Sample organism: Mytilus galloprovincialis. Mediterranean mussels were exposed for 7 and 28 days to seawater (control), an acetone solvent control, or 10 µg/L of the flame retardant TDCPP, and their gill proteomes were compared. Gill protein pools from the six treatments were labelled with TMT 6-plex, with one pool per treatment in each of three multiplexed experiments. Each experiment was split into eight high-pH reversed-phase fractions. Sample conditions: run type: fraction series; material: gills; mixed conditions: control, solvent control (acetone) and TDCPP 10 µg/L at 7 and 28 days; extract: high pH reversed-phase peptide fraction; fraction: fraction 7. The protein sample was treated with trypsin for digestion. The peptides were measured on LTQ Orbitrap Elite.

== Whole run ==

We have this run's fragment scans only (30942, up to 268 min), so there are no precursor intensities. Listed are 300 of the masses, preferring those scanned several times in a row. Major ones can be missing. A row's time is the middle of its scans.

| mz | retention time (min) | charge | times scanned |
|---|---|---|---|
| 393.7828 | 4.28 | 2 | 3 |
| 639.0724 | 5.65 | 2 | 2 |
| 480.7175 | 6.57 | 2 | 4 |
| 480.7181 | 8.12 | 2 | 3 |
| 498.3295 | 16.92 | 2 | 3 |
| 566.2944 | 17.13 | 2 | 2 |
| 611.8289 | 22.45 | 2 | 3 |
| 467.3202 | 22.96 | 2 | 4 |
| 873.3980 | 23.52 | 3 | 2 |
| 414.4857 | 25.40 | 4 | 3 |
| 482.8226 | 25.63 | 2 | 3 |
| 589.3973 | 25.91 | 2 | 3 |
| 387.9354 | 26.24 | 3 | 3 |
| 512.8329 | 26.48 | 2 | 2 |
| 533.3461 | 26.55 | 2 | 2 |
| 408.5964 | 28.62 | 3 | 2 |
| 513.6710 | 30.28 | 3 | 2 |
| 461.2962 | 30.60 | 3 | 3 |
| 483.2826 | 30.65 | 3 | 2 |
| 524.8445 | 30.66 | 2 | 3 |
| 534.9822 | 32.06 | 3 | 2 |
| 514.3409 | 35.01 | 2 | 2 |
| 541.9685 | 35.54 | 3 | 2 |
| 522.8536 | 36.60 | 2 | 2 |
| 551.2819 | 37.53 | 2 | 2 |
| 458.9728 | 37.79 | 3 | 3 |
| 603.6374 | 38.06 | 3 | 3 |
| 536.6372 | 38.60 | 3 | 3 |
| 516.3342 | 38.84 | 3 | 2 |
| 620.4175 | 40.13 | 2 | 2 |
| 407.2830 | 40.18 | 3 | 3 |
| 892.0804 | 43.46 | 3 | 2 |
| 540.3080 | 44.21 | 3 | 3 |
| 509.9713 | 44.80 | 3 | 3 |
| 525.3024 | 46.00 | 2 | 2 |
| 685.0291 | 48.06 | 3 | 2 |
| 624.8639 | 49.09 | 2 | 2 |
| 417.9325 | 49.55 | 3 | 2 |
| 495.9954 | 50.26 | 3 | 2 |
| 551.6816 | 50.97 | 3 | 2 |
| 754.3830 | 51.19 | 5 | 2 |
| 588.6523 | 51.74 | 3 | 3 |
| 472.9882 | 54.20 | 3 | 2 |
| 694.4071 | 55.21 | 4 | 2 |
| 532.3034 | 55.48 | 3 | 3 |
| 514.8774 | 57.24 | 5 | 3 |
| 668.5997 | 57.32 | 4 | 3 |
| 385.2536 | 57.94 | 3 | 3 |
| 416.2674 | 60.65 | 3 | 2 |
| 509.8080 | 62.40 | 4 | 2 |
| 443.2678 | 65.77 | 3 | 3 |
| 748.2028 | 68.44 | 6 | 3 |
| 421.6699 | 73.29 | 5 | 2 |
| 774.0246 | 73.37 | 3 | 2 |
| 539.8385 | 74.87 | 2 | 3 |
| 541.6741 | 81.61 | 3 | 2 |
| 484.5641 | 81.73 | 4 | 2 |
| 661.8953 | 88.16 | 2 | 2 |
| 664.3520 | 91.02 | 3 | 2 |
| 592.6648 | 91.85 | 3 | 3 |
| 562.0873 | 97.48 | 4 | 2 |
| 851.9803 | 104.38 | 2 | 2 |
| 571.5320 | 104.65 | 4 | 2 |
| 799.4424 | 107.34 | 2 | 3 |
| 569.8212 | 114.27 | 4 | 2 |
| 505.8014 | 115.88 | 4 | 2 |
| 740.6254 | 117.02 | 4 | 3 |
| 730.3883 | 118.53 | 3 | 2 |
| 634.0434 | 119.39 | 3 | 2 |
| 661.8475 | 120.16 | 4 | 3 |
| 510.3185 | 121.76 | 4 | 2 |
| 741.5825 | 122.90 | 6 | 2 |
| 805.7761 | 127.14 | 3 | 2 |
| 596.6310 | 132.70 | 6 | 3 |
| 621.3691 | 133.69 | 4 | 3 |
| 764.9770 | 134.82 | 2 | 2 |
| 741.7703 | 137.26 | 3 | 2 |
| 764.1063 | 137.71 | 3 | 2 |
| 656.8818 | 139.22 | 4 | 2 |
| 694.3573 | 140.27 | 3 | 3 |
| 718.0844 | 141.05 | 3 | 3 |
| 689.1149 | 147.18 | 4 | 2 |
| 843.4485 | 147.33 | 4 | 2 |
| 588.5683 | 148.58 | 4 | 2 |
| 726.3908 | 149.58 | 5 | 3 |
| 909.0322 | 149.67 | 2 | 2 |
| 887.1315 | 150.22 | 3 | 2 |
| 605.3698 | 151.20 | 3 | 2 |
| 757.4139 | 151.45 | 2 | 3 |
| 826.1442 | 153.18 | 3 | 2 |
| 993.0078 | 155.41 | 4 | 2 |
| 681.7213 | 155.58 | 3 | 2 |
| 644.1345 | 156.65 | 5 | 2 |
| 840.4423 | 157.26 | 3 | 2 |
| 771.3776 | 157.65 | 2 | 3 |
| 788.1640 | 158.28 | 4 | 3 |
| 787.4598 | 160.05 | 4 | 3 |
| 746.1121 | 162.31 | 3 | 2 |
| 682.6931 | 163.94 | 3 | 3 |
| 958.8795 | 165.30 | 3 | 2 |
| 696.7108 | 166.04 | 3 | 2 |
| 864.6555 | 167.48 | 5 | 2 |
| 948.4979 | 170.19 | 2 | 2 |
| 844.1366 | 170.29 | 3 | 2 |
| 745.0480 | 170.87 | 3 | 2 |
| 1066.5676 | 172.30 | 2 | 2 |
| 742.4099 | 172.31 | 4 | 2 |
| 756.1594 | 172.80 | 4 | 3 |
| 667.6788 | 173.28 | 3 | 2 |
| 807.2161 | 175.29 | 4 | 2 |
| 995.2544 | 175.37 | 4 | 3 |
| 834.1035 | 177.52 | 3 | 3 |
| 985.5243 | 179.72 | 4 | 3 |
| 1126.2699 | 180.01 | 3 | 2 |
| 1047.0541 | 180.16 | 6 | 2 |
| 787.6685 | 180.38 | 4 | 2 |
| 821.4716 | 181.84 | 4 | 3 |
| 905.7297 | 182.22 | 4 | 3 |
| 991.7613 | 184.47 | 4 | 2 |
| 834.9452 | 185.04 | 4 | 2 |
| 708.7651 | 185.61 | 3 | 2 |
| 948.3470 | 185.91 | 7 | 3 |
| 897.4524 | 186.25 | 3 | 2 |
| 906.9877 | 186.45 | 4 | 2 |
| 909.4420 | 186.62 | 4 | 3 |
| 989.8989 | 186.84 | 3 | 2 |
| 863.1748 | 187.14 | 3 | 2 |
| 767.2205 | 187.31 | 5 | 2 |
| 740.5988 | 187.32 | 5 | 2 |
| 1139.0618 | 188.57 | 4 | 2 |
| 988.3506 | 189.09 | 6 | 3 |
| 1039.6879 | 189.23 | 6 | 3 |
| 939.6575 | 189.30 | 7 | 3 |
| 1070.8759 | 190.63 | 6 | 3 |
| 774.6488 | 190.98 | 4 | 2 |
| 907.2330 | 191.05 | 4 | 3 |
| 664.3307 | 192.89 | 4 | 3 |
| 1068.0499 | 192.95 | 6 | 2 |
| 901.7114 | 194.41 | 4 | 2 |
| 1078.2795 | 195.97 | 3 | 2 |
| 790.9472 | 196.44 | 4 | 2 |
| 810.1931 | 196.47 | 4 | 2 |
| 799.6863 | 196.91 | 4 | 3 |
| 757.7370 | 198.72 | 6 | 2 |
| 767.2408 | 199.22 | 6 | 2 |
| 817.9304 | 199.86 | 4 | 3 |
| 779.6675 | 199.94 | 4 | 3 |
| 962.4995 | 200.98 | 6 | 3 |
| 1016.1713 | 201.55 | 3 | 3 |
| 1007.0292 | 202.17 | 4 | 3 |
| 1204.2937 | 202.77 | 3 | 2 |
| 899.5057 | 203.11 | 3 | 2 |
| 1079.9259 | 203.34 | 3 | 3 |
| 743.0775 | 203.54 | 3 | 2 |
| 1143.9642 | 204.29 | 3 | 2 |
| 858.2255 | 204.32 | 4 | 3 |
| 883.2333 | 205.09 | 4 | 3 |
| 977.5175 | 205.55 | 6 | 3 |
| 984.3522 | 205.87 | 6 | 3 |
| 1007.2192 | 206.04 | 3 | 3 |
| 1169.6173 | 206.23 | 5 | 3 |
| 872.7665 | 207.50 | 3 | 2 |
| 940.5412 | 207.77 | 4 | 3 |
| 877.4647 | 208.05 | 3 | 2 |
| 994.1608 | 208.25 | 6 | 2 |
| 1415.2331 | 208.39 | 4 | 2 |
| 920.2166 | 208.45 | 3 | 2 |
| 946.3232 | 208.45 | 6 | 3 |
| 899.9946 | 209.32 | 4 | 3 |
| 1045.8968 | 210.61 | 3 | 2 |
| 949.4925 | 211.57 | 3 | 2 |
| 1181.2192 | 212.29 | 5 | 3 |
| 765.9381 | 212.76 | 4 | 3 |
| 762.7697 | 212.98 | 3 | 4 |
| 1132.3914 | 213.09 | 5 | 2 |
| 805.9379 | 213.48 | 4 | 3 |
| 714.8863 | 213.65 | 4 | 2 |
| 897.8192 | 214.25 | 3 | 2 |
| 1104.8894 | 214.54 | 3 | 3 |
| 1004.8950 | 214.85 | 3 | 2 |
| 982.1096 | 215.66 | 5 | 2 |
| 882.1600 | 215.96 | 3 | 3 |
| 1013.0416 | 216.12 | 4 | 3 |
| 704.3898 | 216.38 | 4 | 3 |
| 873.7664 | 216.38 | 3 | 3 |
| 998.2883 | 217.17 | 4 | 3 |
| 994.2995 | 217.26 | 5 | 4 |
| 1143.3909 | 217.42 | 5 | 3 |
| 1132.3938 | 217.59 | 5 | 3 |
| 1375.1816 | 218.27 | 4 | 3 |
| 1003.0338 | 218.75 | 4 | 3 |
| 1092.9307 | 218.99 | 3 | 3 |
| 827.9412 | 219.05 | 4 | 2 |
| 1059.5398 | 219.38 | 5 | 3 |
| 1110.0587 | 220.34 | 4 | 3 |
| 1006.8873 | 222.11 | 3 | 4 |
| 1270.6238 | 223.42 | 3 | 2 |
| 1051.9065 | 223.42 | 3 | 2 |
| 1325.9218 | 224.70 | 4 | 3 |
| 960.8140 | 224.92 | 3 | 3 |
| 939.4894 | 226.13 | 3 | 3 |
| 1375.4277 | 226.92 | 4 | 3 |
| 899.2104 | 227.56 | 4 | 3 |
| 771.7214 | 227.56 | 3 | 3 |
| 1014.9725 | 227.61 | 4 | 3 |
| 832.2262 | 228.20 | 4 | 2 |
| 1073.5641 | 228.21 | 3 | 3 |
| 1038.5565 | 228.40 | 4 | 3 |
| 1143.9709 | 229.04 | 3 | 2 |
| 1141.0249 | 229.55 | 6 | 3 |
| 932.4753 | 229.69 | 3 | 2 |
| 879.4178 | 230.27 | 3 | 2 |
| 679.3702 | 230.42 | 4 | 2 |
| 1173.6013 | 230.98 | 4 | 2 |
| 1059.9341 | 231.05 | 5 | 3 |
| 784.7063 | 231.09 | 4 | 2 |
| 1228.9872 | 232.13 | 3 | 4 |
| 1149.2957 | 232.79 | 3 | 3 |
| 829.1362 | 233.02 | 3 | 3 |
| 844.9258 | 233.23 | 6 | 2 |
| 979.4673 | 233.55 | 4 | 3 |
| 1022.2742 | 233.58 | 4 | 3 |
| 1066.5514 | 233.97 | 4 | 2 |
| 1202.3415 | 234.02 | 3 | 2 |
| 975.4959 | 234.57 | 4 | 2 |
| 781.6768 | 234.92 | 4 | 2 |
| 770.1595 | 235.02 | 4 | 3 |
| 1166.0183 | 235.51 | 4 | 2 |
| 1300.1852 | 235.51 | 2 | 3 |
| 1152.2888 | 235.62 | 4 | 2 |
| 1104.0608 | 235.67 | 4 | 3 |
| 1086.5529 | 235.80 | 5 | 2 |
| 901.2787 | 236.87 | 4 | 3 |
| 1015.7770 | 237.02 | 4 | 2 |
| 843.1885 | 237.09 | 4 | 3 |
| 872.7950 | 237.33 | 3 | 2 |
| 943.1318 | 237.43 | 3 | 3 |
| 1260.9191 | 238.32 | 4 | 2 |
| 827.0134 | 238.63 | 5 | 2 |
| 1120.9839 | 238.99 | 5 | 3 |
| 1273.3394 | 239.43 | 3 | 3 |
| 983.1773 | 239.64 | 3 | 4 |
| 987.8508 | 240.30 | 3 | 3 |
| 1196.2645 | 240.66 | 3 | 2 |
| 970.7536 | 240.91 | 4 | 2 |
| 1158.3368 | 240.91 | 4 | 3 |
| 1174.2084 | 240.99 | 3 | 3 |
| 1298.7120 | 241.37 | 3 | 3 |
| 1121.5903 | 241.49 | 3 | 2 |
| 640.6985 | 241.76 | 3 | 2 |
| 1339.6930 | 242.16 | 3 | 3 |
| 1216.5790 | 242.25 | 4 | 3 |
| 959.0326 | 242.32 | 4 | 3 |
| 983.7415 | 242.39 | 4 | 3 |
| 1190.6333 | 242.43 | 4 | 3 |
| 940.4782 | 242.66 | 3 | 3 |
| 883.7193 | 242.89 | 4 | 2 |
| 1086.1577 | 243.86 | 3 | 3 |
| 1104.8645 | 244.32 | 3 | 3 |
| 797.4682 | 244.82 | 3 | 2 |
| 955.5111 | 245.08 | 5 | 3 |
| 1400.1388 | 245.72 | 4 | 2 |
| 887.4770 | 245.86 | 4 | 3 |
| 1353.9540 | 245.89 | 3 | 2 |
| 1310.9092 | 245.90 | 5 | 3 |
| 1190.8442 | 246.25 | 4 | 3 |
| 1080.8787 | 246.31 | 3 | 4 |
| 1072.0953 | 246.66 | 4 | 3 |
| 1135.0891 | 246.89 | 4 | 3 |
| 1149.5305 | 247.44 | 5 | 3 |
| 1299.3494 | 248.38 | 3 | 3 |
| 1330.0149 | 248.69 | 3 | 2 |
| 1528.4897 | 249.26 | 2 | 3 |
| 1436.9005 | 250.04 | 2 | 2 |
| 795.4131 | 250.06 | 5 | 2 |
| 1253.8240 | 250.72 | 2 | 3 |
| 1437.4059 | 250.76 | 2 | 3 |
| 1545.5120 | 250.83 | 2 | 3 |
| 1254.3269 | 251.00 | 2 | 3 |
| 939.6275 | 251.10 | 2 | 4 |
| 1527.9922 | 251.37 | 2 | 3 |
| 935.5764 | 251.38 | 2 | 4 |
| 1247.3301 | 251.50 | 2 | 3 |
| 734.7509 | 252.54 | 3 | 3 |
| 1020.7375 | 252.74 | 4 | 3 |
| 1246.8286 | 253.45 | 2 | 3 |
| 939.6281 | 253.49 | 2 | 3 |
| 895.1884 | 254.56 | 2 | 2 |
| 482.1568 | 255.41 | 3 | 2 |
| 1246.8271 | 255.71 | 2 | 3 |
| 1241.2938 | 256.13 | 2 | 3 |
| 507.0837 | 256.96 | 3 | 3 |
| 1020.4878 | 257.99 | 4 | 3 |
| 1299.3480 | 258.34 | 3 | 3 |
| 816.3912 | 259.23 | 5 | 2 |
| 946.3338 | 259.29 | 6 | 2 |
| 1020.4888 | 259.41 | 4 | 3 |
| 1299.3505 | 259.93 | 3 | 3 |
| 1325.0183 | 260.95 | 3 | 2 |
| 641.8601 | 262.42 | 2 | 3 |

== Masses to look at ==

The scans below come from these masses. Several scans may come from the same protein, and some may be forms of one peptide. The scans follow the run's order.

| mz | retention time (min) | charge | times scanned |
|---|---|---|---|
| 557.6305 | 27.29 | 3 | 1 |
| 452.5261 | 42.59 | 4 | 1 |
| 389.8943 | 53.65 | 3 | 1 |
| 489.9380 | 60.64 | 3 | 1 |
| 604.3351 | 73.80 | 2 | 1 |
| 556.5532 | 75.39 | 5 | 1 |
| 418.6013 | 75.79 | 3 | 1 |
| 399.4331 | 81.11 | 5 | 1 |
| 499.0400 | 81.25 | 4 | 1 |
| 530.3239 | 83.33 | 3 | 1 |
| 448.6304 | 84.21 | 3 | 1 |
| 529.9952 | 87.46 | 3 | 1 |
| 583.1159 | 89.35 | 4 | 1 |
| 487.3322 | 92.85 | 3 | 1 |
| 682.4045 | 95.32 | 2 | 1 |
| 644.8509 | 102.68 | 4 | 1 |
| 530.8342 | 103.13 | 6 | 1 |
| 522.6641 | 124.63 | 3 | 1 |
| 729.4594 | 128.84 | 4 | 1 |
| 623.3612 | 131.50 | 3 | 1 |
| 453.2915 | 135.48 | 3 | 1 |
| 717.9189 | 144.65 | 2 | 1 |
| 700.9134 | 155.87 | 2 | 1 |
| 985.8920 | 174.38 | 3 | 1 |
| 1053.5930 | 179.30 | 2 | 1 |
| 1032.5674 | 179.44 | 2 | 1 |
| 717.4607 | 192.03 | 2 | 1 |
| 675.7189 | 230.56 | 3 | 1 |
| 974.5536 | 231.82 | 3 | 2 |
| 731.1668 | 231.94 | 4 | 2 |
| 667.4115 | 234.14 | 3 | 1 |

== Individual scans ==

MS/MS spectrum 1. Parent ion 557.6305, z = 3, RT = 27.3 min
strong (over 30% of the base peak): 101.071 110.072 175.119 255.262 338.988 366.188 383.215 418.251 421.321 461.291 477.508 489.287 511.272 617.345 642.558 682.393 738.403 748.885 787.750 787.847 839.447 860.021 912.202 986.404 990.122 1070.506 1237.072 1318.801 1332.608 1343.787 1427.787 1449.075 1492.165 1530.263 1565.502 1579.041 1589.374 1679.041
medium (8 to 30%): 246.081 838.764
Interpreted peaks:
175.119  y1 +R
383.215  y3 +AH
511.272  y4 +Q
738.403  y6 +NL
839.447  y7 +T
418.251  b2 +[+229.1629]-ST
489.287  b3 +A
617.345  b4 +Q
748.885  b12(2+)
366.188  y3-17
461.291  a3
101.071  immonium Q
110.072  immonium H
Top hit: [+229.1629]-STAQSQTNLQAHR
How sure: 99%
From: ESCRT-I complex subunit VPS37 (MGAL_10B061695, A0A8B6C7T5)

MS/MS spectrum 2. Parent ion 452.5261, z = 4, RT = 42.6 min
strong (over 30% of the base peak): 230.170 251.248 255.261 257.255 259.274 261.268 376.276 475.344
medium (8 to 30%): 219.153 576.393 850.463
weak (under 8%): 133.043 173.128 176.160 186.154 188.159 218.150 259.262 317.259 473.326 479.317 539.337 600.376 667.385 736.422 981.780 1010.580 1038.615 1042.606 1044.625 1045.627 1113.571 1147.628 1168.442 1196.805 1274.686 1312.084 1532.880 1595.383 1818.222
Interpreted peaks:
376.276  y1 +K[+229.1629]
475.344  y2 +V
576.393  y3 +T
736.422  y4 +C[+57.0215]
850.463  y5 +N
479.317  b4(2+)
133.043  immonium C(cam)
230.170  tag ion
Top hit: [+229.1629]-K[+229.1629]RVDNC[+57.0215]TVK[+229.1629]
How sure: 95%
From: peptidylprolyl isomerase (AM593_10491, A0A3R5TR15)

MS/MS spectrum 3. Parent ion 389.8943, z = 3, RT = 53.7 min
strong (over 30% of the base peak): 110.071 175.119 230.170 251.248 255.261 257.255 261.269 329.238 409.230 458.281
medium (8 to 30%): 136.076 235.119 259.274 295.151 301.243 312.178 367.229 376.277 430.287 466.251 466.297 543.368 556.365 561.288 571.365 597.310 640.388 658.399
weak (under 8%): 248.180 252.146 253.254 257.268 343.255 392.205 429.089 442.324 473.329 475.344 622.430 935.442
Interpreted peaks:
175.119  y1 +R
312.178  y2 +H
409.230  y3 +P
597.310  y5 +ST
329.238  b1 +[+229.1629]-V
458.281  b2 +E
571.365  b3 +I
658.399  b4 +S
295.151  y2-17
392.205  y3-17
640.388  b4-18
301.243  a1
430.287  a2
543.368  a3
235.119  PH internal
110.071  immonium H
230.170  tag ion
Top hit: [+229.1629]-VEISTPHR
How sure: 99%
From: Uncharacterized protein (MGAL_10B029061, A0A8B6CEW4)

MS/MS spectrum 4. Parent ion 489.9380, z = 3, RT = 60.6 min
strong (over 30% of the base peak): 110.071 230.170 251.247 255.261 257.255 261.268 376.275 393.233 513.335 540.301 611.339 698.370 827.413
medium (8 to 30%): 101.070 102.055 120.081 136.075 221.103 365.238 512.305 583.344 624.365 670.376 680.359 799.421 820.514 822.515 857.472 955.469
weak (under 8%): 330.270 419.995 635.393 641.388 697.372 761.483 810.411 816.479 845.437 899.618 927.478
Interpreted peaks:
376.275  y1 +K[+229.1629]
513.335  y2 +H
641.388  y3 +Q
857.472  y5 +SE
393.233  b1 +[+229.1629]-Y
540.301  b2 +F
611.339  b3 +A
698.370  b4 +S
827.413  b5 +E
955.469  b6 +Q
624.365  y3-17
680.359  b4-18
365.238  a1
512.305  a2
583.344  a3
670.376  a4
799.421  a5
927.478  a6
101.070  immonium Q
102.055  immonium E
110.071  immonium H
120.081  immonium F
136.075  immonium Y
230.170  tag ion
Top hit: [+229.1629]-YFASEQHK[+229.1629]
How sure: 99%
From: 3-hydroxyanthranilate 3,4-dioxygenase (MGAL_10B064668, A0A8B6H4A0)

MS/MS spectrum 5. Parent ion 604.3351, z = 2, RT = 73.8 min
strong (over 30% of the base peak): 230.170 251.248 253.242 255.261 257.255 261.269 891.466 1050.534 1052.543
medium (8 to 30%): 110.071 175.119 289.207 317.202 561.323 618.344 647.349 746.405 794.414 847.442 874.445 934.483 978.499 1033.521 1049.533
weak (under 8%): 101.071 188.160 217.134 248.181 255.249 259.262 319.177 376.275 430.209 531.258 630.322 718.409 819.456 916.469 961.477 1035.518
Interpreted peaks:
175.119  y1 +R
647.349  y6
794.414  y7 +F
891.466  y8 +P
317.202  b1 +[+229.1629]-S
561.323  b3 +PF
618.344  b4 +G
746.405  b5 +Q
934.483  b7 +TS
630.322  y6-17
874.445  y8-17
916.469  b7-18
289.207  a1
718.409  a5
430.209  PFGQ internal
531.258  PFGQT internal
101.071  immonium Q
230.170  tag ion
Top hit: [+229.1629]-SPFGQTSVR
How sure: 99%
From: Sperm-tail PG-rich repeat-containing protein 2 (MGAL_10B022524, A0A8B6CR00)

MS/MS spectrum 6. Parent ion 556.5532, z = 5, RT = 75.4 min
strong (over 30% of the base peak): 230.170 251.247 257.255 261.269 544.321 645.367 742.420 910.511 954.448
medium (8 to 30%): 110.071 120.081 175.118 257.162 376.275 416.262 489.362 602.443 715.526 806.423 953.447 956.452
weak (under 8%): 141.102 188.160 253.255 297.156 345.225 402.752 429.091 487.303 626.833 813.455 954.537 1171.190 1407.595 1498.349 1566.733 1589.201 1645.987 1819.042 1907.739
Interpreted peaks:
175.118  y1 +R
345.225  y3 +AV
416.262  y4 +A
487.303  y5 +A
544.321  y6 +G
645.367  y7 +T
742.420  y8 +P
813.455  y9 +A
910.511  y10 +P
257.162  y2-17
230.170  tag ion
Top hit: [+229.1629]-K[+229.1629]K[+229.1629]IEPVEK[+229.1629]PAPTGAAAVR
How sure: 99%
From: DNA-repair protein XRCC1 (MGAL_10B029532, A0A8B6CU36)

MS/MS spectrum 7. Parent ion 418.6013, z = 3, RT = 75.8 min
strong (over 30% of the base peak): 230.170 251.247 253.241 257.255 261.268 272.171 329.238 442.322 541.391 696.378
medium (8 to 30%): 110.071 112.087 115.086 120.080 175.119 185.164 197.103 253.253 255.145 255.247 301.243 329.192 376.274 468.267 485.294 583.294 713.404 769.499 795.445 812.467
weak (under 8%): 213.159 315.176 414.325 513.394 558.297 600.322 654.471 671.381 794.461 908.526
Interpreted peaks:
175.119  y1 +R
272.171  y2 +P
485.294  y4 +GR
600.322  y5 +D
713.404  y6 +I
812.467  y7 +V
329.238  b1 +[+229.1629]-V
442.322  b2 +I
541.391  b3 +V
654.471  b4 +I
769.499  b5 +D
255.145  y2-17
468.267  y4-17
583.294  y5-17
696.378  y6-17
794.461  y7-18
795.445  y7-17
908.526  y8-17
301.243  a1
414.325  a2
513.394  a3
185.164  IV-28 internal
213.159  IV internal
112.087  immonium R-17
230.170  tag ion
Top hit: [+229.1629]-VIVIDGRPR
How sure: 99%
From: Translation initiation factor eIF2B subunit delta (MGAL_10B031346, A0A8B6C6H4)

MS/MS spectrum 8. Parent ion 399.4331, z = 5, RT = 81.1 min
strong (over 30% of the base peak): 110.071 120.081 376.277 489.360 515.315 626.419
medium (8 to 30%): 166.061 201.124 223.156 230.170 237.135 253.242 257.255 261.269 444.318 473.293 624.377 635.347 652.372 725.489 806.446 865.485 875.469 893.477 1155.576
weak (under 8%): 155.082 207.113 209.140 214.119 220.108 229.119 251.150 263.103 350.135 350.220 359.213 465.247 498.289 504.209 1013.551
Interpreted peaks:
376.277  y1 +K[+229.1629]
489.360  y2 +I
626.419  y3 +H
725.489  y4 +V
359.213  b1 +[+229.1629]-E
515.315  b2 +R
652.372  b3 +H
806.446  b5 +PG
893.477  b6 +S
1155.576  b8 +FD
498.289  b2-17
635.347  b3-17
875.469  b6-18
624.377  a3
865.485  a6
155.082  PG internal
201.124  DI-28 internal
209.140  VH-28 internal
223.156  HI-28 internal
229.119  DI internal
237.135  VH internal
251.150  HI internal
263.103  FD internal
350.135  SFD internal
350.220  IVH internal
465.247  DIVH internal
504.209  PGSFD internal
110.071  immonium H
120.081  immonium F
230.170  tag ion
Top hit: [+229.1629]-ERHPGSFDIVHIK[+229.1629]
How sure: 99%
From: 40S ribosomal protein S4 (MGAL_10B081526, A0A8B6FLH7)

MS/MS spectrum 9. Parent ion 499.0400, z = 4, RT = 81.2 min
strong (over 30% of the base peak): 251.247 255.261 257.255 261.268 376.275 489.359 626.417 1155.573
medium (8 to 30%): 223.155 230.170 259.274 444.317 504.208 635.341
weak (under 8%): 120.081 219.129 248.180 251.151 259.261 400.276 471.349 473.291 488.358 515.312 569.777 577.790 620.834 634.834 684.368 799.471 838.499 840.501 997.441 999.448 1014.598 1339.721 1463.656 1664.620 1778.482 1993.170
Same neutral mass as scan 8, in a different charge state and at about the same time. Shared peaks include that scan's b2, b8, y1, y2 and y3.
Interpreted peaks:
376.275  y1 +K[+229.1629]
489.359  y2 +I
626.417  y3 +H
515.312  b2 +[+229.1629]-ER
1155.573  b8
634.834  b9(2+) +I
684.368  b10(2+) +V
471.349  y2-18
635.341  b3-17
569.777  b8-17(2+)
223.155  HI-28 internal
251.151  HI internal
504.208  PGSFD internal
120.081  immonium F
230.170  tag ion
Top hit: [+229.1629]-ERHPGSFDIVHIK[+229.1629]
How sure: 99%
From: 40S ribosomal protein S4 (MGAL_10B081526, A0A8B6FLH7)

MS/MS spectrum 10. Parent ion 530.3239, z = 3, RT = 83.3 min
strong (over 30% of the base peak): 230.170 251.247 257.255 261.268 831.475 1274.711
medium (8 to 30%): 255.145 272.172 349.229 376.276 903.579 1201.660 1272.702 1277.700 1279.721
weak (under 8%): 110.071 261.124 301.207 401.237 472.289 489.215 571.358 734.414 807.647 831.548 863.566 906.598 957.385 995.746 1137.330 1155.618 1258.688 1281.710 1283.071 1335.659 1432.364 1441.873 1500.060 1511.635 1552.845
Interpreted peaks:
272.172  y2 +PR
472.289  y4 +SL
571.358  y5 +V
831.475  y7 +PY
401.237  b2 +[+229.1629]-GN
255.145  y2-17
230.170  tag ion
Top hit: [+229.1629]-GNK[+229.1629]PYVSLPR
How sure: 99%
From: 40S ribosomal protein S4 (MGAL_10B081526, A0A8B6FLH7)

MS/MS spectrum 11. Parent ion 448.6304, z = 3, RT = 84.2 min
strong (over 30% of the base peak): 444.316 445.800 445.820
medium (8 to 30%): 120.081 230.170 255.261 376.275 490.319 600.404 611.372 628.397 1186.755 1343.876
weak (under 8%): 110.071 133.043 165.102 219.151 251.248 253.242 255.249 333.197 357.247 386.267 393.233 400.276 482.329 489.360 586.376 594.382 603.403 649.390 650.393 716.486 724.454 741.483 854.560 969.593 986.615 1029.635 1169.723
Interpreted peaks:
376.275  y1 +K[+229.1629]
490.319  y2 +N
603.403  y3 +I
716.486  y4 +I
386.267  b1 +[+229.1629]-R
628.397  b3 +IE
741.483  b4 +I
854.560  b5 +I
586.376  y3-17
482.329  b2-17
611.372  b3-17
724.454  b4-17
600.404  a3
1343.876  precursor
230.170  tag ion
Top hit: [+229.1629]-RIEIINK[+229.1629]
How sure: 99%
From: EF-hand domain-containing protein (MGAL_10B041047, A0A8B6C8F3)

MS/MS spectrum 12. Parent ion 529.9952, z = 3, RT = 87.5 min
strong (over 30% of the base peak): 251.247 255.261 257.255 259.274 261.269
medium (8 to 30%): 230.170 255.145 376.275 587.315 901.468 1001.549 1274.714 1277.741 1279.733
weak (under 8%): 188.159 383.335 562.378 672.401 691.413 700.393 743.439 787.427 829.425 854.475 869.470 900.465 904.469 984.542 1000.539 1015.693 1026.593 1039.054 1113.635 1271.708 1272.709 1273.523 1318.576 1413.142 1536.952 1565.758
Interpreted peaks:
376.275  y1 +K[+229.1629]
562.378  y3 +SV
691.413  y4 +E
854.475  y5 +Y
1001.549  y6 +F
1026.593  b4
1113.635  b5 +S
984.542  y6-17
230.170  tag ion
Top hit: [+229.1629]-K[+229.1629]FYESVK[+229.1629]
How sure: 90%
From: Prostaglandin-H2 D-isomerase / glutathione transferase (MGAL_10B026013, A0A8B6DV09)

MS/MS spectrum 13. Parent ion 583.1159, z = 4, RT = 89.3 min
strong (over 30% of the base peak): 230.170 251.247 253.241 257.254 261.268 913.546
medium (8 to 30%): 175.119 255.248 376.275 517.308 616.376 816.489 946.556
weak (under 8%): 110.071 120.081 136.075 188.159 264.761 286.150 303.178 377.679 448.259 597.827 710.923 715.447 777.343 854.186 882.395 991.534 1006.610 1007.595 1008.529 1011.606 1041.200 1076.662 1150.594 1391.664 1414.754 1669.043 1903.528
Interpreted peaks:
175.119  y1 +R
303.178  y2 +Q
517.308  y4 +TI
616.376  y5 +V
715.447  y6 +V
816.489  y7 +T
913.546  y8 +P
946.556  b4
286.150  y2-17
230.170  tag ion
Top hit: [+229.1629]-K[+229.1629]TEEIK[+229.1629]PTVVTIQR
How sure: 99%
From: DUF4590 domain-containing protein (MGAL_10B080377, A0A8B6GM98)

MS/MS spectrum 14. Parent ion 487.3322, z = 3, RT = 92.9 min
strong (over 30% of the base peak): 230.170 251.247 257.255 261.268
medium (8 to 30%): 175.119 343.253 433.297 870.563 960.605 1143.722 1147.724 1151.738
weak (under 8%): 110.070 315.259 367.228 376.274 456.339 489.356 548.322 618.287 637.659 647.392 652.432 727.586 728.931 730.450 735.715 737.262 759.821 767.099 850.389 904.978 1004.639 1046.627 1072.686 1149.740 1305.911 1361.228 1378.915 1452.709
Interpreted peaks:
376.274  y1 +K[+229.1629]
433.297  y2 +G
548.322  y3 +D
647.392  y4 +V
1004.639  y5 +K[+229.1629]
343.253  b1 +[+229.1629]-L
456.339  b2 +I
315.259  a1
230.170  tag ion
Top hit: [+229.1629]-LIK[+229.1629]VDGK[+229.1629]
How sure: 90%
From: 40S ribosomal protein S4 (MGAL_10B081526, A0A8B6FLH7)

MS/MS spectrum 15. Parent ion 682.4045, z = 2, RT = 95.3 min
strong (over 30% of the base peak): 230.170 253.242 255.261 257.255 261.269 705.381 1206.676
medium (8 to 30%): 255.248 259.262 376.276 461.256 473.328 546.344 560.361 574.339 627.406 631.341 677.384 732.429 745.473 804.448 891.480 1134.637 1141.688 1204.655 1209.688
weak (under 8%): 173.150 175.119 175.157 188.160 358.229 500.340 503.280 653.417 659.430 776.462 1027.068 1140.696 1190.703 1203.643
Interpreted peaks:
376.276  y1 +K[+229.1629]
473.328  y2 +P
560.361  y3 +S
659.430  y4 +V
461.256  b3 +[+229.1629]-GSS
574.339  b4 +L
705.381  b5 +M
804.448  b6 +V
891.480  b7 +S
546.344  a4
677.384  a5
230.170  tag ion
Top hit: [+229.1629]-GSSLMVSPK[+229.1629]
How sure: 99%
From: Dynein heavy chain, axonemal (MGAL_10B017921, A0A8B6F8K2)

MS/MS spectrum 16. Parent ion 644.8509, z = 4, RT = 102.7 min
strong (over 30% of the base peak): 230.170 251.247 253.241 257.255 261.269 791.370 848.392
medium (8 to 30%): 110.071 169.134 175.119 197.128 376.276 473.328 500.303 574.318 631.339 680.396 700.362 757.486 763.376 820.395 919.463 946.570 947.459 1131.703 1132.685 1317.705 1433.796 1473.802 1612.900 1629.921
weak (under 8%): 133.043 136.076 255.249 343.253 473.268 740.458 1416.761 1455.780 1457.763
Interpreted peaks:
175.119  y1 +R
757.486  y4 +PQK[+229.1629]
1433.796  y9
1629.921  y11 +PV
473.268  b2 +[+229.1629]-WG
574.318  b3 +T
631.339  b4 +G
791.370  b5 +C[+57.0215]
848.392  b6 +G
947.459  b7 +V
740.458  y4-17
1317.705  y8-17
1612.900  y11-17
763.376  a5
820.395  a6
919.463  a7
133.043  immonium C(cam)
136.076  immonium Y
230.170  tag ion
Top hit: [+229.1629]-WGTGC[+57.0215]GVPVVYEERPQK[+229.1629]R
How sure: 99%
From: Uncharacterized protein (MGAL_10B047110, A0A8B6GI71)

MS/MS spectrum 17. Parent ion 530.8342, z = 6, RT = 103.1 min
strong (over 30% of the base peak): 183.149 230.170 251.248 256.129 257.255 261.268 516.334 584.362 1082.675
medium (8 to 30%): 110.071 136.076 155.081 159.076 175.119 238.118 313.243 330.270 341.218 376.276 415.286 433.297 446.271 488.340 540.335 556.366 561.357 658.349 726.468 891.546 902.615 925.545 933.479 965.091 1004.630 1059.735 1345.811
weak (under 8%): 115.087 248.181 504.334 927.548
Interpreted peaks:
376.276  y1 +K[+229.1629]
1082.675  y5
159.076  b2 +TG
516.334  b3 +K[+229.1629]
726.468  b5 +PI
488.340  a3
238.118  PGT-18 internal
256.129  PGT internal
584.362  PEK[+229.1629] internal
891.546  PEK[+229.1629]PPI internal
110.071  immonium H
230.170  tag ion
Top hit: TGK[+229.1629]PIPGTIPEK[+229.1629]PPIIPDK[+229.1629]HK[+229.1629]
How sure: 85%
From: 3-hydroxyanthranilate 3,4-dioxygenase (MGAL_10B064668, A0A8B6H4A0)

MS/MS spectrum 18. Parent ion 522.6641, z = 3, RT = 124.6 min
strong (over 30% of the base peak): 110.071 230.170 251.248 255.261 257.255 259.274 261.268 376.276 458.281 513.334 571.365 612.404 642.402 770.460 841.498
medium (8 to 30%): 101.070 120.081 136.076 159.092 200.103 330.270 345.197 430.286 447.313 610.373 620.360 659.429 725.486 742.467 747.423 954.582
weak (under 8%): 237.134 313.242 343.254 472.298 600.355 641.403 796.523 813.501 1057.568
Interpreted peaks:
376.276  y1 +K[+229.1629]
513.334  y2 +H
612.404  y3 +V
725.486  y4 +I
796.523  y5 +A
345.197  b1 +[+229.1629]-D
458.281  b2 +L
571.365  b3 +L
642.402  b4 +A
770.460  b5 +Q
841.498  b6 +A
954.582  b7 +I
430.286  a2
742.467  a5
813.501  a6
200.103  AQ internal
237.134  VH internal
101.070  immonium Q
110.071  immonium H
230.170  tag ion
Top hit: [+229.1629]-DLLAQAIVHK[+229.1629]
How sure: 99%
From: DUF4590 domain-containing protein (MGAL_10B080377, A0A8B6GM98)

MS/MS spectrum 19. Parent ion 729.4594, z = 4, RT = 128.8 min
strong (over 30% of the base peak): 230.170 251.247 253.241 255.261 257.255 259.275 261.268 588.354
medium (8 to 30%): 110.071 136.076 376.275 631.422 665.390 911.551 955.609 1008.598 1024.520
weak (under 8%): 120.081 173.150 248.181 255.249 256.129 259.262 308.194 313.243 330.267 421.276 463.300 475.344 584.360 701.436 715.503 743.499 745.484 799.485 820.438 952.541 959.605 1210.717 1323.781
Interpreted peaks:
376.275  y1 +K[+229.1629]
588.354  y3 +PD
701.436  y4 +I
745.484  b3 +[+229.1629]-TGK[+229.1629]
230.170  tag ion
Top hit: [+229.1629]-TGK[+229.1629]PIPGTIPEK[+229.1629]PPIIPDK[+229.1629]
How sure: 60%
From: 3-hydroxyanthranilate 3,4-dioxygenase (MGAL_10B064668, A0A8B6H4A0), if the peptide is right

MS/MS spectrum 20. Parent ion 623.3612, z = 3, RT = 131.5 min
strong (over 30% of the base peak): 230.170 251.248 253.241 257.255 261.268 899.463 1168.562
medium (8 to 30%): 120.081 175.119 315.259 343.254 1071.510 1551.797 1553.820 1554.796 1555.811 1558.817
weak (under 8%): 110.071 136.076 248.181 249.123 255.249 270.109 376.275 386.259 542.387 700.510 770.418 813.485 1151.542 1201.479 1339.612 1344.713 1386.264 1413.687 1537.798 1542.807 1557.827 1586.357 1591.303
Interpreted peaks:
175.119  y1 +R
770.418  y6
899.463  y7 +E
1071.510  y9 +GD
1168.562  y10 +P
343.254  b1 +[+229.1629]-I
700.510  b2 +K[+229.1629]
1151.542  y10-17
315.259  a1
270.109  PGD internal
120.081  immonium F
230.170  tag ion
Top hit: [+229.1629]-IK[+229.1629]PGDEFTFISR
How sure: 99%
From: DUF4590 domain-containing protein (MGAL_10B080377, A0A8B6GM98)

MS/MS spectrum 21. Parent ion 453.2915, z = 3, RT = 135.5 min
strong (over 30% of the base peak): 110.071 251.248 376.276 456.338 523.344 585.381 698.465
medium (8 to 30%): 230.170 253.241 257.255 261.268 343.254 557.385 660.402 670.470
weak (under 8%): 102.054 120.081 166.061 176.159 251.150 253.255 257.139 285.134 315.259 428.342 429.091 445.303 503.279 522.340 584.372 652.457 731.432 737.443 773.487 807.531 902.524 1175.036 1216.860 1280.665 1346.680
Interpreted peaks:
376.276  y1 +K[+229.1629]
523.344  y2 +F
660.402  y3 +H
773.487  y4 +L
902.524  y5 +E
343.254  b1 +[+229.1629]-L
456.338  b2 +L
585.381  b3 +E
698.465  b4 +L
315.259  a1
428.342  a2
557.385  a3
670.470  a4
251.150  LH internal
257.139  HF-28 internal
285.134  HF internal
102.054  immonium E
110.071  immonium H
120.081  immonium F
230.170  tag ion
Top hit: [+229.1629]-LLELHFK[+229.1629]
How sure: 99%
From: Beta-catenin-like protein 1 (MGAL_10B085775, A0A8B6GV06)

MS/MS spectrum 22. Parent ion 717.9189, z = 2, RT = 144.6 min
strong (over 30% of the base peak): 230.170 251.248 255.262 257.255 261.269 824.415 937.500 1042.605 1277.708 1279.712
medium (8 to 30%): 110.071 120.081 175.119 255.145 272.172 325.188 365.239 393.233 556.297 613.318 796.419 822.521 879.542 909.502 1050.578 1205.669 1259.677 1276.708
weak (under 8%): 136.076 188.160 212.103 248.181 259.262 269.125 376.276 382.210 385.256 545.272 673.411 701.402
Interpreted peaks:
175.119  y1 +R
272.172  y2 +P
385.256  y3 +L
822.521  y7
879.542  y8 +G
1042.605  y9 +Y
393.233  b1 +[+229.1629]-Y
556.297  b2 +Y
613.318  b3 +G
824.415  b5 +PN
937.500  b6 +L
1050.578  b7 +I
255.145  y2-17
365.239  a1
796.419  a5
909.502  a6
269.125  GPN internal
325.188  PNL internal
382.210  GPNL internal
136.076  immonium Y
230.170  tag ion
Top hit: [+229.1629]-YYGPNLILPR
How sure: 99%
From: DUF4590 domain-containing protein (MGAL_10B080377, A0A8B6GM98)

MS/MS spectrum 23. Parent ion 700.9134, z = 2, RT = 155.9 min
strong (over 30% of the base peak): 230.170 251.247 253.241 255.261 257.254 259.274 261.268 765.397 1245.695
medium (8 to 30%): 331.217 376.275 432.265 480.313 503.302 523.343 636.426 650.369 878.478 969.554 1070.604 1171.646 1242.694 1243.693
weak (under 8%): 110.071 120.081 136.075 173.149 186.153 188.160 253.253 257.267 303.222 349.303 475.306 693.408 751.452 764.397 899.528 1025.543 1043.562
Interpreted peaks:
376.275  y1 +K[+229.1629]
523.343  y2 +F
636.426  y3 +I
751.452  y4 +D
969.554  y6 +AF
1070.604  y7 +T
331.217  b1 +[+229.1629]-T
432.265  b2 +T
503.302  b3 +A
650.369  b4 +F
765.397  b5 +D
878.478  b6 +I
1025.543  b7 +F
303.222  a1
475.306  a3
120.081  immonium F
230.170  tag ion
Top hit: [+229.1629]-TTAFDIFK[+229.1629]
How sure: 99%
From: Kinesin-like protein (MGAL_10B032452, A0A8B6EJE5)

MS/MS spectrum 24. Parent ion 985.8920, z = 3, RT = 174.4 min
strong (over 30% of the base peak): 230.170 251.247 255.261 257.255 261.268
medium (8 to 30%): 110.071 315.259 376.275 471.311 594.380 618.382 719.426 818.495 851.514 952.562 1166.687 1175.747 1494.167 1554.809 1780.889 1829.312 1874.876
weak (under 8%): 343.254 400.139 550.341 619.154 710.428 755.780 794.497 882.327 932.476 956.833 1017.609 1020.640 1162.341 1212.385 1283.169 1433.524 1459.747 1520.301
Interpreted peaks:
376.275  y1 +K[+229.1629]
594.380  y3 +FA
794.497  y5 +SL
851.514  y6 +G
952.562  y7 +T
1166.687  y9 +IT
1554.809  y13
1780.889  y15 +PE
343.254  b1 +[+229.1629]-L
471.311  b3 +GA
618.382  b4 +F
719.426  b5 +T
818.495  b6 +V
1175.747  b7 +K[+229.1629]
315.259  a1
230.170  tag ion
Top hit: [+229.1629]-LGAFTVK[+229.1629]PETGDDITTGSLFAK[+229.1629]
How sure: 99%
From: DNA-repair protein XRCC1 (MGAL_10B029532, A0A8B6CU36)

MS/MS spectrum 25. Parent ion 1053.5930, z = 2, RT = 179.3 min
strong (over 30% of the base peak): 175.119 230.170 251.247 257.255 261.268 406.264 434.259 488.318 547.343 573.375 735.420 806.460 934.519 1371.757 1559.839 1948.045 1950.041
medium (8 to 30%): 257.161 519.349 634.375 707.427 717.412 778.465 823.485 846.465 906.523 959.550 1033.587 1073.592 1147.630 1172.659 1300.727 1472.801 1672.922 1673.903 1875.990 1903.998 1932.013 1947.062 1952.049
Interpreted peaks:
175.119  y1 +R
488.318  y4 +LTV
846.465  y8
959.550  y9 +L
1073.592  y10 +N
1172.659  y11 +V
1300.727  y12 +Q
1371.757  y13 +A
1472.801  y14 +T
1559.839  y15 +S
1672.922  y16 +L
434.259  b2 +[+229.1629]-GF
547.343  b3 +L
634.375  b4 +S
735.420  b5 +T
806.460  b6 +A
934.519  b7 +Q
1033.587  b8 +V
1147.630  b9 +N
257.161  y2-17
717.412  b5-18
406.264  a2
519.349  a3
707.427  a5
778.465  a6
906.523  a7
230.170  tag ion
Top hit: [+229.1629]-GFLSTAQVNLSGVDLTVR
How sure: 99%
From: Cullin 3 (MGAL_10B033230, A0A8B6EPH2)

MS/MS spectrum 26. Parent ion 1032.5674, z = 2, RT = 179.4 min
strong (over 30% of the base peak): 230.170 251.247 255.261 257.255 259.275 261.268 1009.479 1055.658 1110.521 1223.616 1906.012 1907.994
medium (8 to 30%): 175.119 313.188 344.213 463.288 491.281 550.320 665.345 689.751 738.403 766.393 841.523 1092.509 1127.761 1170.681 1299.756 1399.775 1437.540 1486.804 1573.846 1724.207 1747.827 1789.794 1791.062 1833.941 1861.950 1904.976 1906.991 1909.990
Interpreted peaks:
175.119  y1 +R
841.523  y8
1055.658  y10 +TI
1170.681  y11 +D
1399.775  y13 +TQ
1573.846  y15 +SS
344.213  b2 +[+229.1629]-GG
491.281  b3 +F
665.345  b5 +SS
766.393  b6 +T
1009.479  b8 +QD
1110.521  b9 +T
1223.616  b10 +I
1092.509  b9-18
463.288  a3
738.403  a6
313.188  ALQ internal
230.170  tag ion
Top hit: [+229.1629]-GGFSSTQDTIVALQALAR
How sure: 99%
From: Apple domain-containing protein (MGAL_10B049696, A0A8B6CCQ6)

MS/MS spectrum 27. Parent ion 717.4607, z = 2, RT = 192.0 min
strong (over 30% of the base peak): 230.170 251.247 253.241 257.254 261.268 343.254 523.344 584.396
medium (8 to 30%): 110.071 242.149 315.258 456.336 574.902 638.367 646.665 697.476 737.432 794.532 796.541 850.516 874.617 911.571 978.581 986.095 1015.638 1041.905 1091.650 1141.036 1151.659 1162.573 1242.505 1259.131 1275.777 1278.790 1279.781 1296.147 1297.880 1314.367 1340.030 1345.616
Interpreted peaks:
523.344  y2 +K[+229.1629]F
638.367  y3 +D
737.432  y4 +V
850.516  y5 +L
978.581  y6 +Q
1091.650  y7 +L
343.254  b1 +[+229.1629]-I
456.336  b2 +L
584.396  b3 +Q
697.476  b4 +L
796.541  b5 +V
911.571  b6 +D
315.258  a1
230.170  tag ion
Top hit: [+229.1629]-ILQLVDK[+229.1629]F
How sure: 99%
From: Beta-catenin-like protein 1 (MGAL_10B085775, A0A8B6GV06)

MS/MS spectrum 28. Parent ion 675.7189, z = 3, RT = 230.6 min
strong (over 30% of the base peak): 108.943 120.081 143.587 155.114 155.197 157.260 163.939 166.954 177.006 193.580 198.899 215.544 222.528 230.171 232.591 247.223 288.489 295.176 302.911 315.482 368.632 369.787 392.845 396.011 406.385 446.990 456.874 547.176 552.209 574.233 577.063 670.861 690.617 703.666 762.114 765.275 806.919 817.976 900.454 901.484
Interpreted peaks:
670.861  y9(2+)
901.484  b6
120.081  immonium F
230.171  tag ion
Top hit: [+229.1629]-DQVLSEFLQVFNK[+229.1629]
How sure: 60%
Competing matches: [+229.1629]-TSQQLNFVRRNLYR isolated at M+1 (confidence 5%)
The evidence is split between these peptides.
From: EF-hand domain-containing protein (MGAL_10B041047, A0A8B6C8F3), if the peptide is right

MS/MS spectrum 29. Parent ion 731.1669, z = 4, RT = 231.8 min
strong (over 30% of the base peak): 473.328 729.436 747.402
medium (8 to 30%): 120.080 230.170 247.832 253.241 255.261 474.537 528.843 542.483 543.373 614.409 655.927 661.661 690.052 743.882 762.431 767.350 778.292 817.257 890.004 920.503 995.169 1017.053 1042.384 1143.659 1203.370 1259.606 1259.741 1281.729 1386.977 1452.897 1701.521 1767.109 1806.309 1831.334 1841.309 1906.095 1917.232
Interpreted peaks:
473.328  y2 +PK[+229.1629]
747.402  y4 +C[+57.0215]N
543.373  b3 +[+229.1629]-LTV
614.409  b4 +A
729.436  b5 +D
120.080  immonium F
230.170  tag ion
Top hit: [+229.1629]-LTVADLAAFDMLDK[+229.1629]LVC[+57.0215]NPK[+229.1629]
How sure: 90%
From: Prostaglandin-H2 D-isomerase / glutathione transferase (MGAL_10B026013, A0A8B6DV09)

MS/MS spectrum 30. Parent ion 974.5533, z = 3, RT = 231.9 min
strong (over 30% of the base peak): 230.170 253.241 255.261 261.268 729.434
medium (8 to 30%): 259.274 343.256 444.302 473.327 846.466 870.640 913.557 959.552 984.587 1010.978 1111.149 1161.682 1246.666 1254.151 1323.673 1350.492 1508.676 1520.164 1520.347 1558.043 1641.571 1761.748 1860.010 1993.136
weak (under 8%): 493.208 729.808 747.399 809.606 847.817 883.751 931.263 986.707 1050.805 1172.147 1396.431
The same neutral mass as scan 29, at another charge and at about the same time. Recurring here: that scan's b5, y2 and y4.
Interpreted peaks:
473.327  y2 +PK[+229.1629]
747.399  y4 +C[+57.0215]N
846.466  y5 +V
959.552  y6 +L
343.256  b1 +[+229.1629]-L
444.302  b2 +T
729.434  b5 +VAD
913.557  b7 +LA
984.587  b8 +A
1246.666  b10 +FD
230.170  tag ion
Top hit: [+229.1629]-LTVADLAAFDMLDK[+229.1629]LVC[+57.0215]NPK[+229.1629]
How sure: 99%
From: Prostaglandin-H2 D-isomerase / glutathione transferase (MGAL_10B026013, A0A8B6DV09)

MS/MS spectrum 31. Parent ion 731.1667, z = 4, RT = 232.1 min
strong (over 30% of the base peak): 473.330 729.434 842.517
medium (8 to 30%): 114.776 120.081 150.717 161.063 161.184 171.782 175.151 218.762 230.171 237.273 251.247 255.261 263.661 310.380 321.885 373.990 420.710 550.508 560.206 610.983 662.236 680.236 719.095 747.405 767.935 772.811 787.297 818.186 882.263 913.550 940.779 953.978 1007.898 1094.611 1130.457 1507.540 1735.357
The same neutral mass as scan 30, in a different charge state and at about the same time. Shared peaks include scan 30's b5, b7, y2 and y4.
Interpreted peaks:
473.330  y2 +PK[+229.1629]
747.405  y4 +C[+57.0215]N
729.434  b5
842.517  b6 +L
913.550  b7 +A
120.081  immonium F
230.171  tag ion
Top hit: [+229.1629]-LTVADLAAFDMLDK[+229.1629]LVC[+57.0215]NPK[+229.1629]
How sure: 90%
From: Prostaglandin-H2 D-isomerase / glutathione transferase (MGAL_10B026013, A0A8B6DV09)

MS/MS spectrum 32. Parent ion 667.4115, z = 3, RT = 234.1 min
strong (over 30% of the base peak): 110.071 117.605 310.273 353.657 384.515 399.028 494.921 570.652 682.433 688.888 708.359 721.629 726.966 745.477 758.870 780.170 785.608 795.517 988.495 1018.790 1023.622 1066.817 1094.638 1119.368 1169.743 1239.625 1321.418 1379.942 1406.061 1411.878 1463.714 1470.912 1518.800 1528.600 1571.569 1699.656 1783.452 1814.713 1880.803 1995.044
Interpreted peaks:
682.433  b4
795.517  b5 +L
1023.622  b7 +VE
Top hit: [+229.1629]-LEPLLVEVFNLQK[+229.1629]
How sure: 30%
From: Vitamin D3 receptor (MGAL_10B092906, A0A8B6EXC8), if the peptide is right

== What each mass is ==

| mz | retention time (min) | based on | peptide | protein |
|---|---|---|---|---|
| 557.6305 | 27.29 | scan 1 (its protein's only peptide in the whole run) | [+229.1629]-STAQSQTNLQAHR | ESCRT-I complex subunit VPS37 (A0A8B6C7T5) (rests on one peptide) |
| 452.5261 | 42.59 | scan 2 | [+229.1629]-K[+229.1629]RVDNC[+57.0215]TVK[+229.1629] | peptidylprolyl isomerase (A0A3R5TR15) |
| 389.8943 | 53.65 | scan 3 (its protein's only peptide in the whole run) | [+229.1629]-VEISTPHR | Uncharacterized protein (A0A8B6CEW4) (rests on one peptide) |
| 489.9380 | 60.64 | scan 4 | [+229.1629]-YFASEQHK[+229.1629] | 3-hydroxyanthranilate 3,4-dioxygenase (A0A8B6H4A0) |
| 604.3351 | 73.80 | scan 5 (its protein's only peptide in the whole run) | [+229.1629]-SPFGQTSVR | Sperm-tail PG-rich repeat-containing protein 2 (A0A8B6CR00) (rests on one peptide) |
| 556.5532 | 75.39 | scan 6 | [+229.1629]-K[+229.1629]K[+229.1629]IEPVEK[+229.1629]PAPTGAAAVR | DNA-repair protein XRCC1 (A0A8B6CU36) |
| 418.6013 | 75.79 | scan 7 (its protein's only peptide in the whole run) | [+229.1629]-VIVIDGRPR | Translation initiation factor eIF2B subunit delta (A0A8B6C6H4) (rests on one peptide) |
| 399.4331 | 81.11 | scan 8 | [+229.1629]-ERHPGSFDIVHIK[+229.1629] | 40S ribosomal protein S4 (A0A8B6FLH7) |
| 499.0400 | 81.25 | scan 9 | [+229.1629]-ERHPGSFDIVHIK[+229.1629] | 40S ribosomal protein S4 (A0A8B6FLH7) |
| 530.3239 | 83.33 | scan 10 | [+229.1629]-GNK[+229.1629]PYVSLPR | 40S ribosomal protein S4 (A0A8B6FLH7) |
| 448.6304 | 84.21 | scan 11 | [+229.1629]-RIEIINK[+229.1629] | EF-hand domain-containing protein (A0A8B6C8F3) |
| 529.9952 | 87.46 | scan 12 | [+229.1629]-K[+229.1629]FYESVK[+229.1629] | Prostaglandin-H2 D-isomerase / glutathione transferase (A0A8B6DV09) |
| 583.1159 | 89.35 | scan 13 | [+229.1629]-K[+229.1629]TEEIK[+229.1629]PTVVTIQR | DUF4590 domain-containing protein (A0A8B6GM98) |
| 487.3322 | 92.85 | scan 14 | [+229.1629]-LIK[+229.1629]VDGK[+229.1629] | 40S ribosomal protein S4 (A0A8B6FLH7) |
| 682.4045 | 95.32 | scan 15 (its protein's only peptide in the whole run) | [+229.1629]-GSSLMVSPK[+229.1629] | Dynein heavy chain, axonemal (A0A8B6F8K2) (rests on one peptide) |
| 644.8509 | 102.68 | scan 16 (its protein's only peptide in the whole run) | [+229.1629]-WGTGC[+57.0215]GVPVVYEERPQK[+229.1629]R | Uncharacterized protein (A0A8B6GI71) (rests on one peptide) |
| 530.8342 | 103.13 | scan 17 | TGK[+229.1629]PIPGTIPEK[+229.1629]PPIIPDK[+229.1629]HK[+229.1629] | 3-hydroxyanthranilate 3,4-dioxygenase (A0A8B6H4A0) |
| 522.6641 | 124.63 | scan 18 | [+229.1629]-DLLAQAIVHK[+229.1629] | DUF4590 domain-containing protein (A0A8B6GM98) |
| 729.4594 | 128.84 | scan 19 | [+229.1629]-TGK[+229.1629]PIPGTIPEK[+229.1629]PPIIPDK[+229.1629] (uncertain) | 3-hydroxyanthranilate 3,4-dioxygenase (A0A8B6H4A0), if the peptide is right |
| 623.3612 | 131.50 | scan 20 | [+229.1629]-IK[+229.1629]PGDEFTFISR | DUF4590 domain-containing protein (A0A8B6GM98) |
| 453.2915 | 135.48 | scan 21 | [+229.1629]-LLELHFK[+229.1629] | Beta-catenin-like protein 1 (A0A8B6GV06) |
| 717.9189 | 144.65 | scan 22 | [+229.1629]-YYGPNLILPR | DUF4590 domain-containing protein (A0A8B6GM98) |
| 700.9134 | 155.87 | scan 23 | [+229.1629]-TTAFDIFK[+229.1629] | Kinesin-like protein (A0A8B6EJE5) |
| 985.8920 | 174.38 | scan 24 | [+229.1629]-LGAFTVK[+229.1629]PETGDDITTGSLFAK[+229.1629] | DNA-repair protein XRCC1 (A0A8B6CU36) |
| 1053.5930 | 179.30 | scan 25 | [+229.1629]-GFLSTAQVNLSGVDLTVR | Cullin 3 (A0A8B6EPH2) |
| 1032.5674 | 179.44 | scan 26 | [+229.1629]-GGFSSTQDTIVALQALAR | Apple domain-containing protein (A0A8B6CCQ6) |
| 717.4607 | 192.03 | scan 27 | [+229.1629]-ILQLVDK[+229.1629]F | Beta-catenin-like protein 1 (A0A8B6GV06) |
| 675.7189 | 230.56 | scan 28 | [+229.1629]-DQVLSEFLQVFNK[+229.1629] (uncertain) | EF-hand domain-containing protein (A0A8B6C8F3), if the peptide is right |
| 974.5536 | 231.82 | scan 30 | [+229.1629]-LTVADLAAFDMLDK[+229.1629]LVC[+57.0215]NPK[+229.1629] | Prostaglandin-H2 D-isomerase / glutathione transferase (A0A8B6DV09) |
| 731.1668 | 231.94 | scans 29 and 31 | [+229.1629]-LTVADLAAFDMLDK[+229.1629]LVC[+57.0215]NPK[+229.1629] | Prostaglandin-H2 D-isomerase / glutathione transferase (A0A8B6DV09) |
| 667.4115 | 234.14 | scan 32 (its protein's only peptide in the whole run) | [+229.1629]-LEPLLVEVFNLQK[+229.1629] (only a guess) | Vitamin D3 receptor (A0A8B6EXC8), if the peptide is right (rests on one peptide) |

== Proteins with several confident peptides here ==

- Scans 4 and 17: 2 peptides of 3-hydroxyanthranilate 3,4-dioxygenase (MGAL_10B064668, A0A8B6H4A0). These scans cover residues 139-167 of its 285 residues. Scan 19 may belong here too.
- Scans 6 and 24: 2 peptides of DNA-repair protein XRCC1 (MGAL_10B029532, A0A8B6CU36). These scans cover residues 125-164 of its 562 residues.
- Scans 8, 9, 10 and 14: 3 peptides of 40S ribosomal protein S4 (MGAL_10B081526, A0A8B6FLH7). These scans cover residues 86-92, 216-228 and 248-257 of its 276 residues.
- Scans 12, 29, 30 and 31: 2 peptides of Prostaglandin-H2 D-isomerase / glutathione transferase (MGAL_10B026013, A0A8B6DV09). These scans cover residues 152-171 and 185-191 of its 208 residues.
- Scans 13, 18, 20 and 22: 4 peptides of DUF4590 domain-containing protein (MGAL_10B080377, A0A8B6GM98). These scans cover residues 258-267, 520-529, 557-568 and 823-836 of its 1731 residues.
- Scans 21 and 27: 2 peptides of Beta-catenin-like protein 1 (MGAL_10B085775, A0A8B6GV06). These scans cover residues 444-450 and 557-564 of its 564 residues.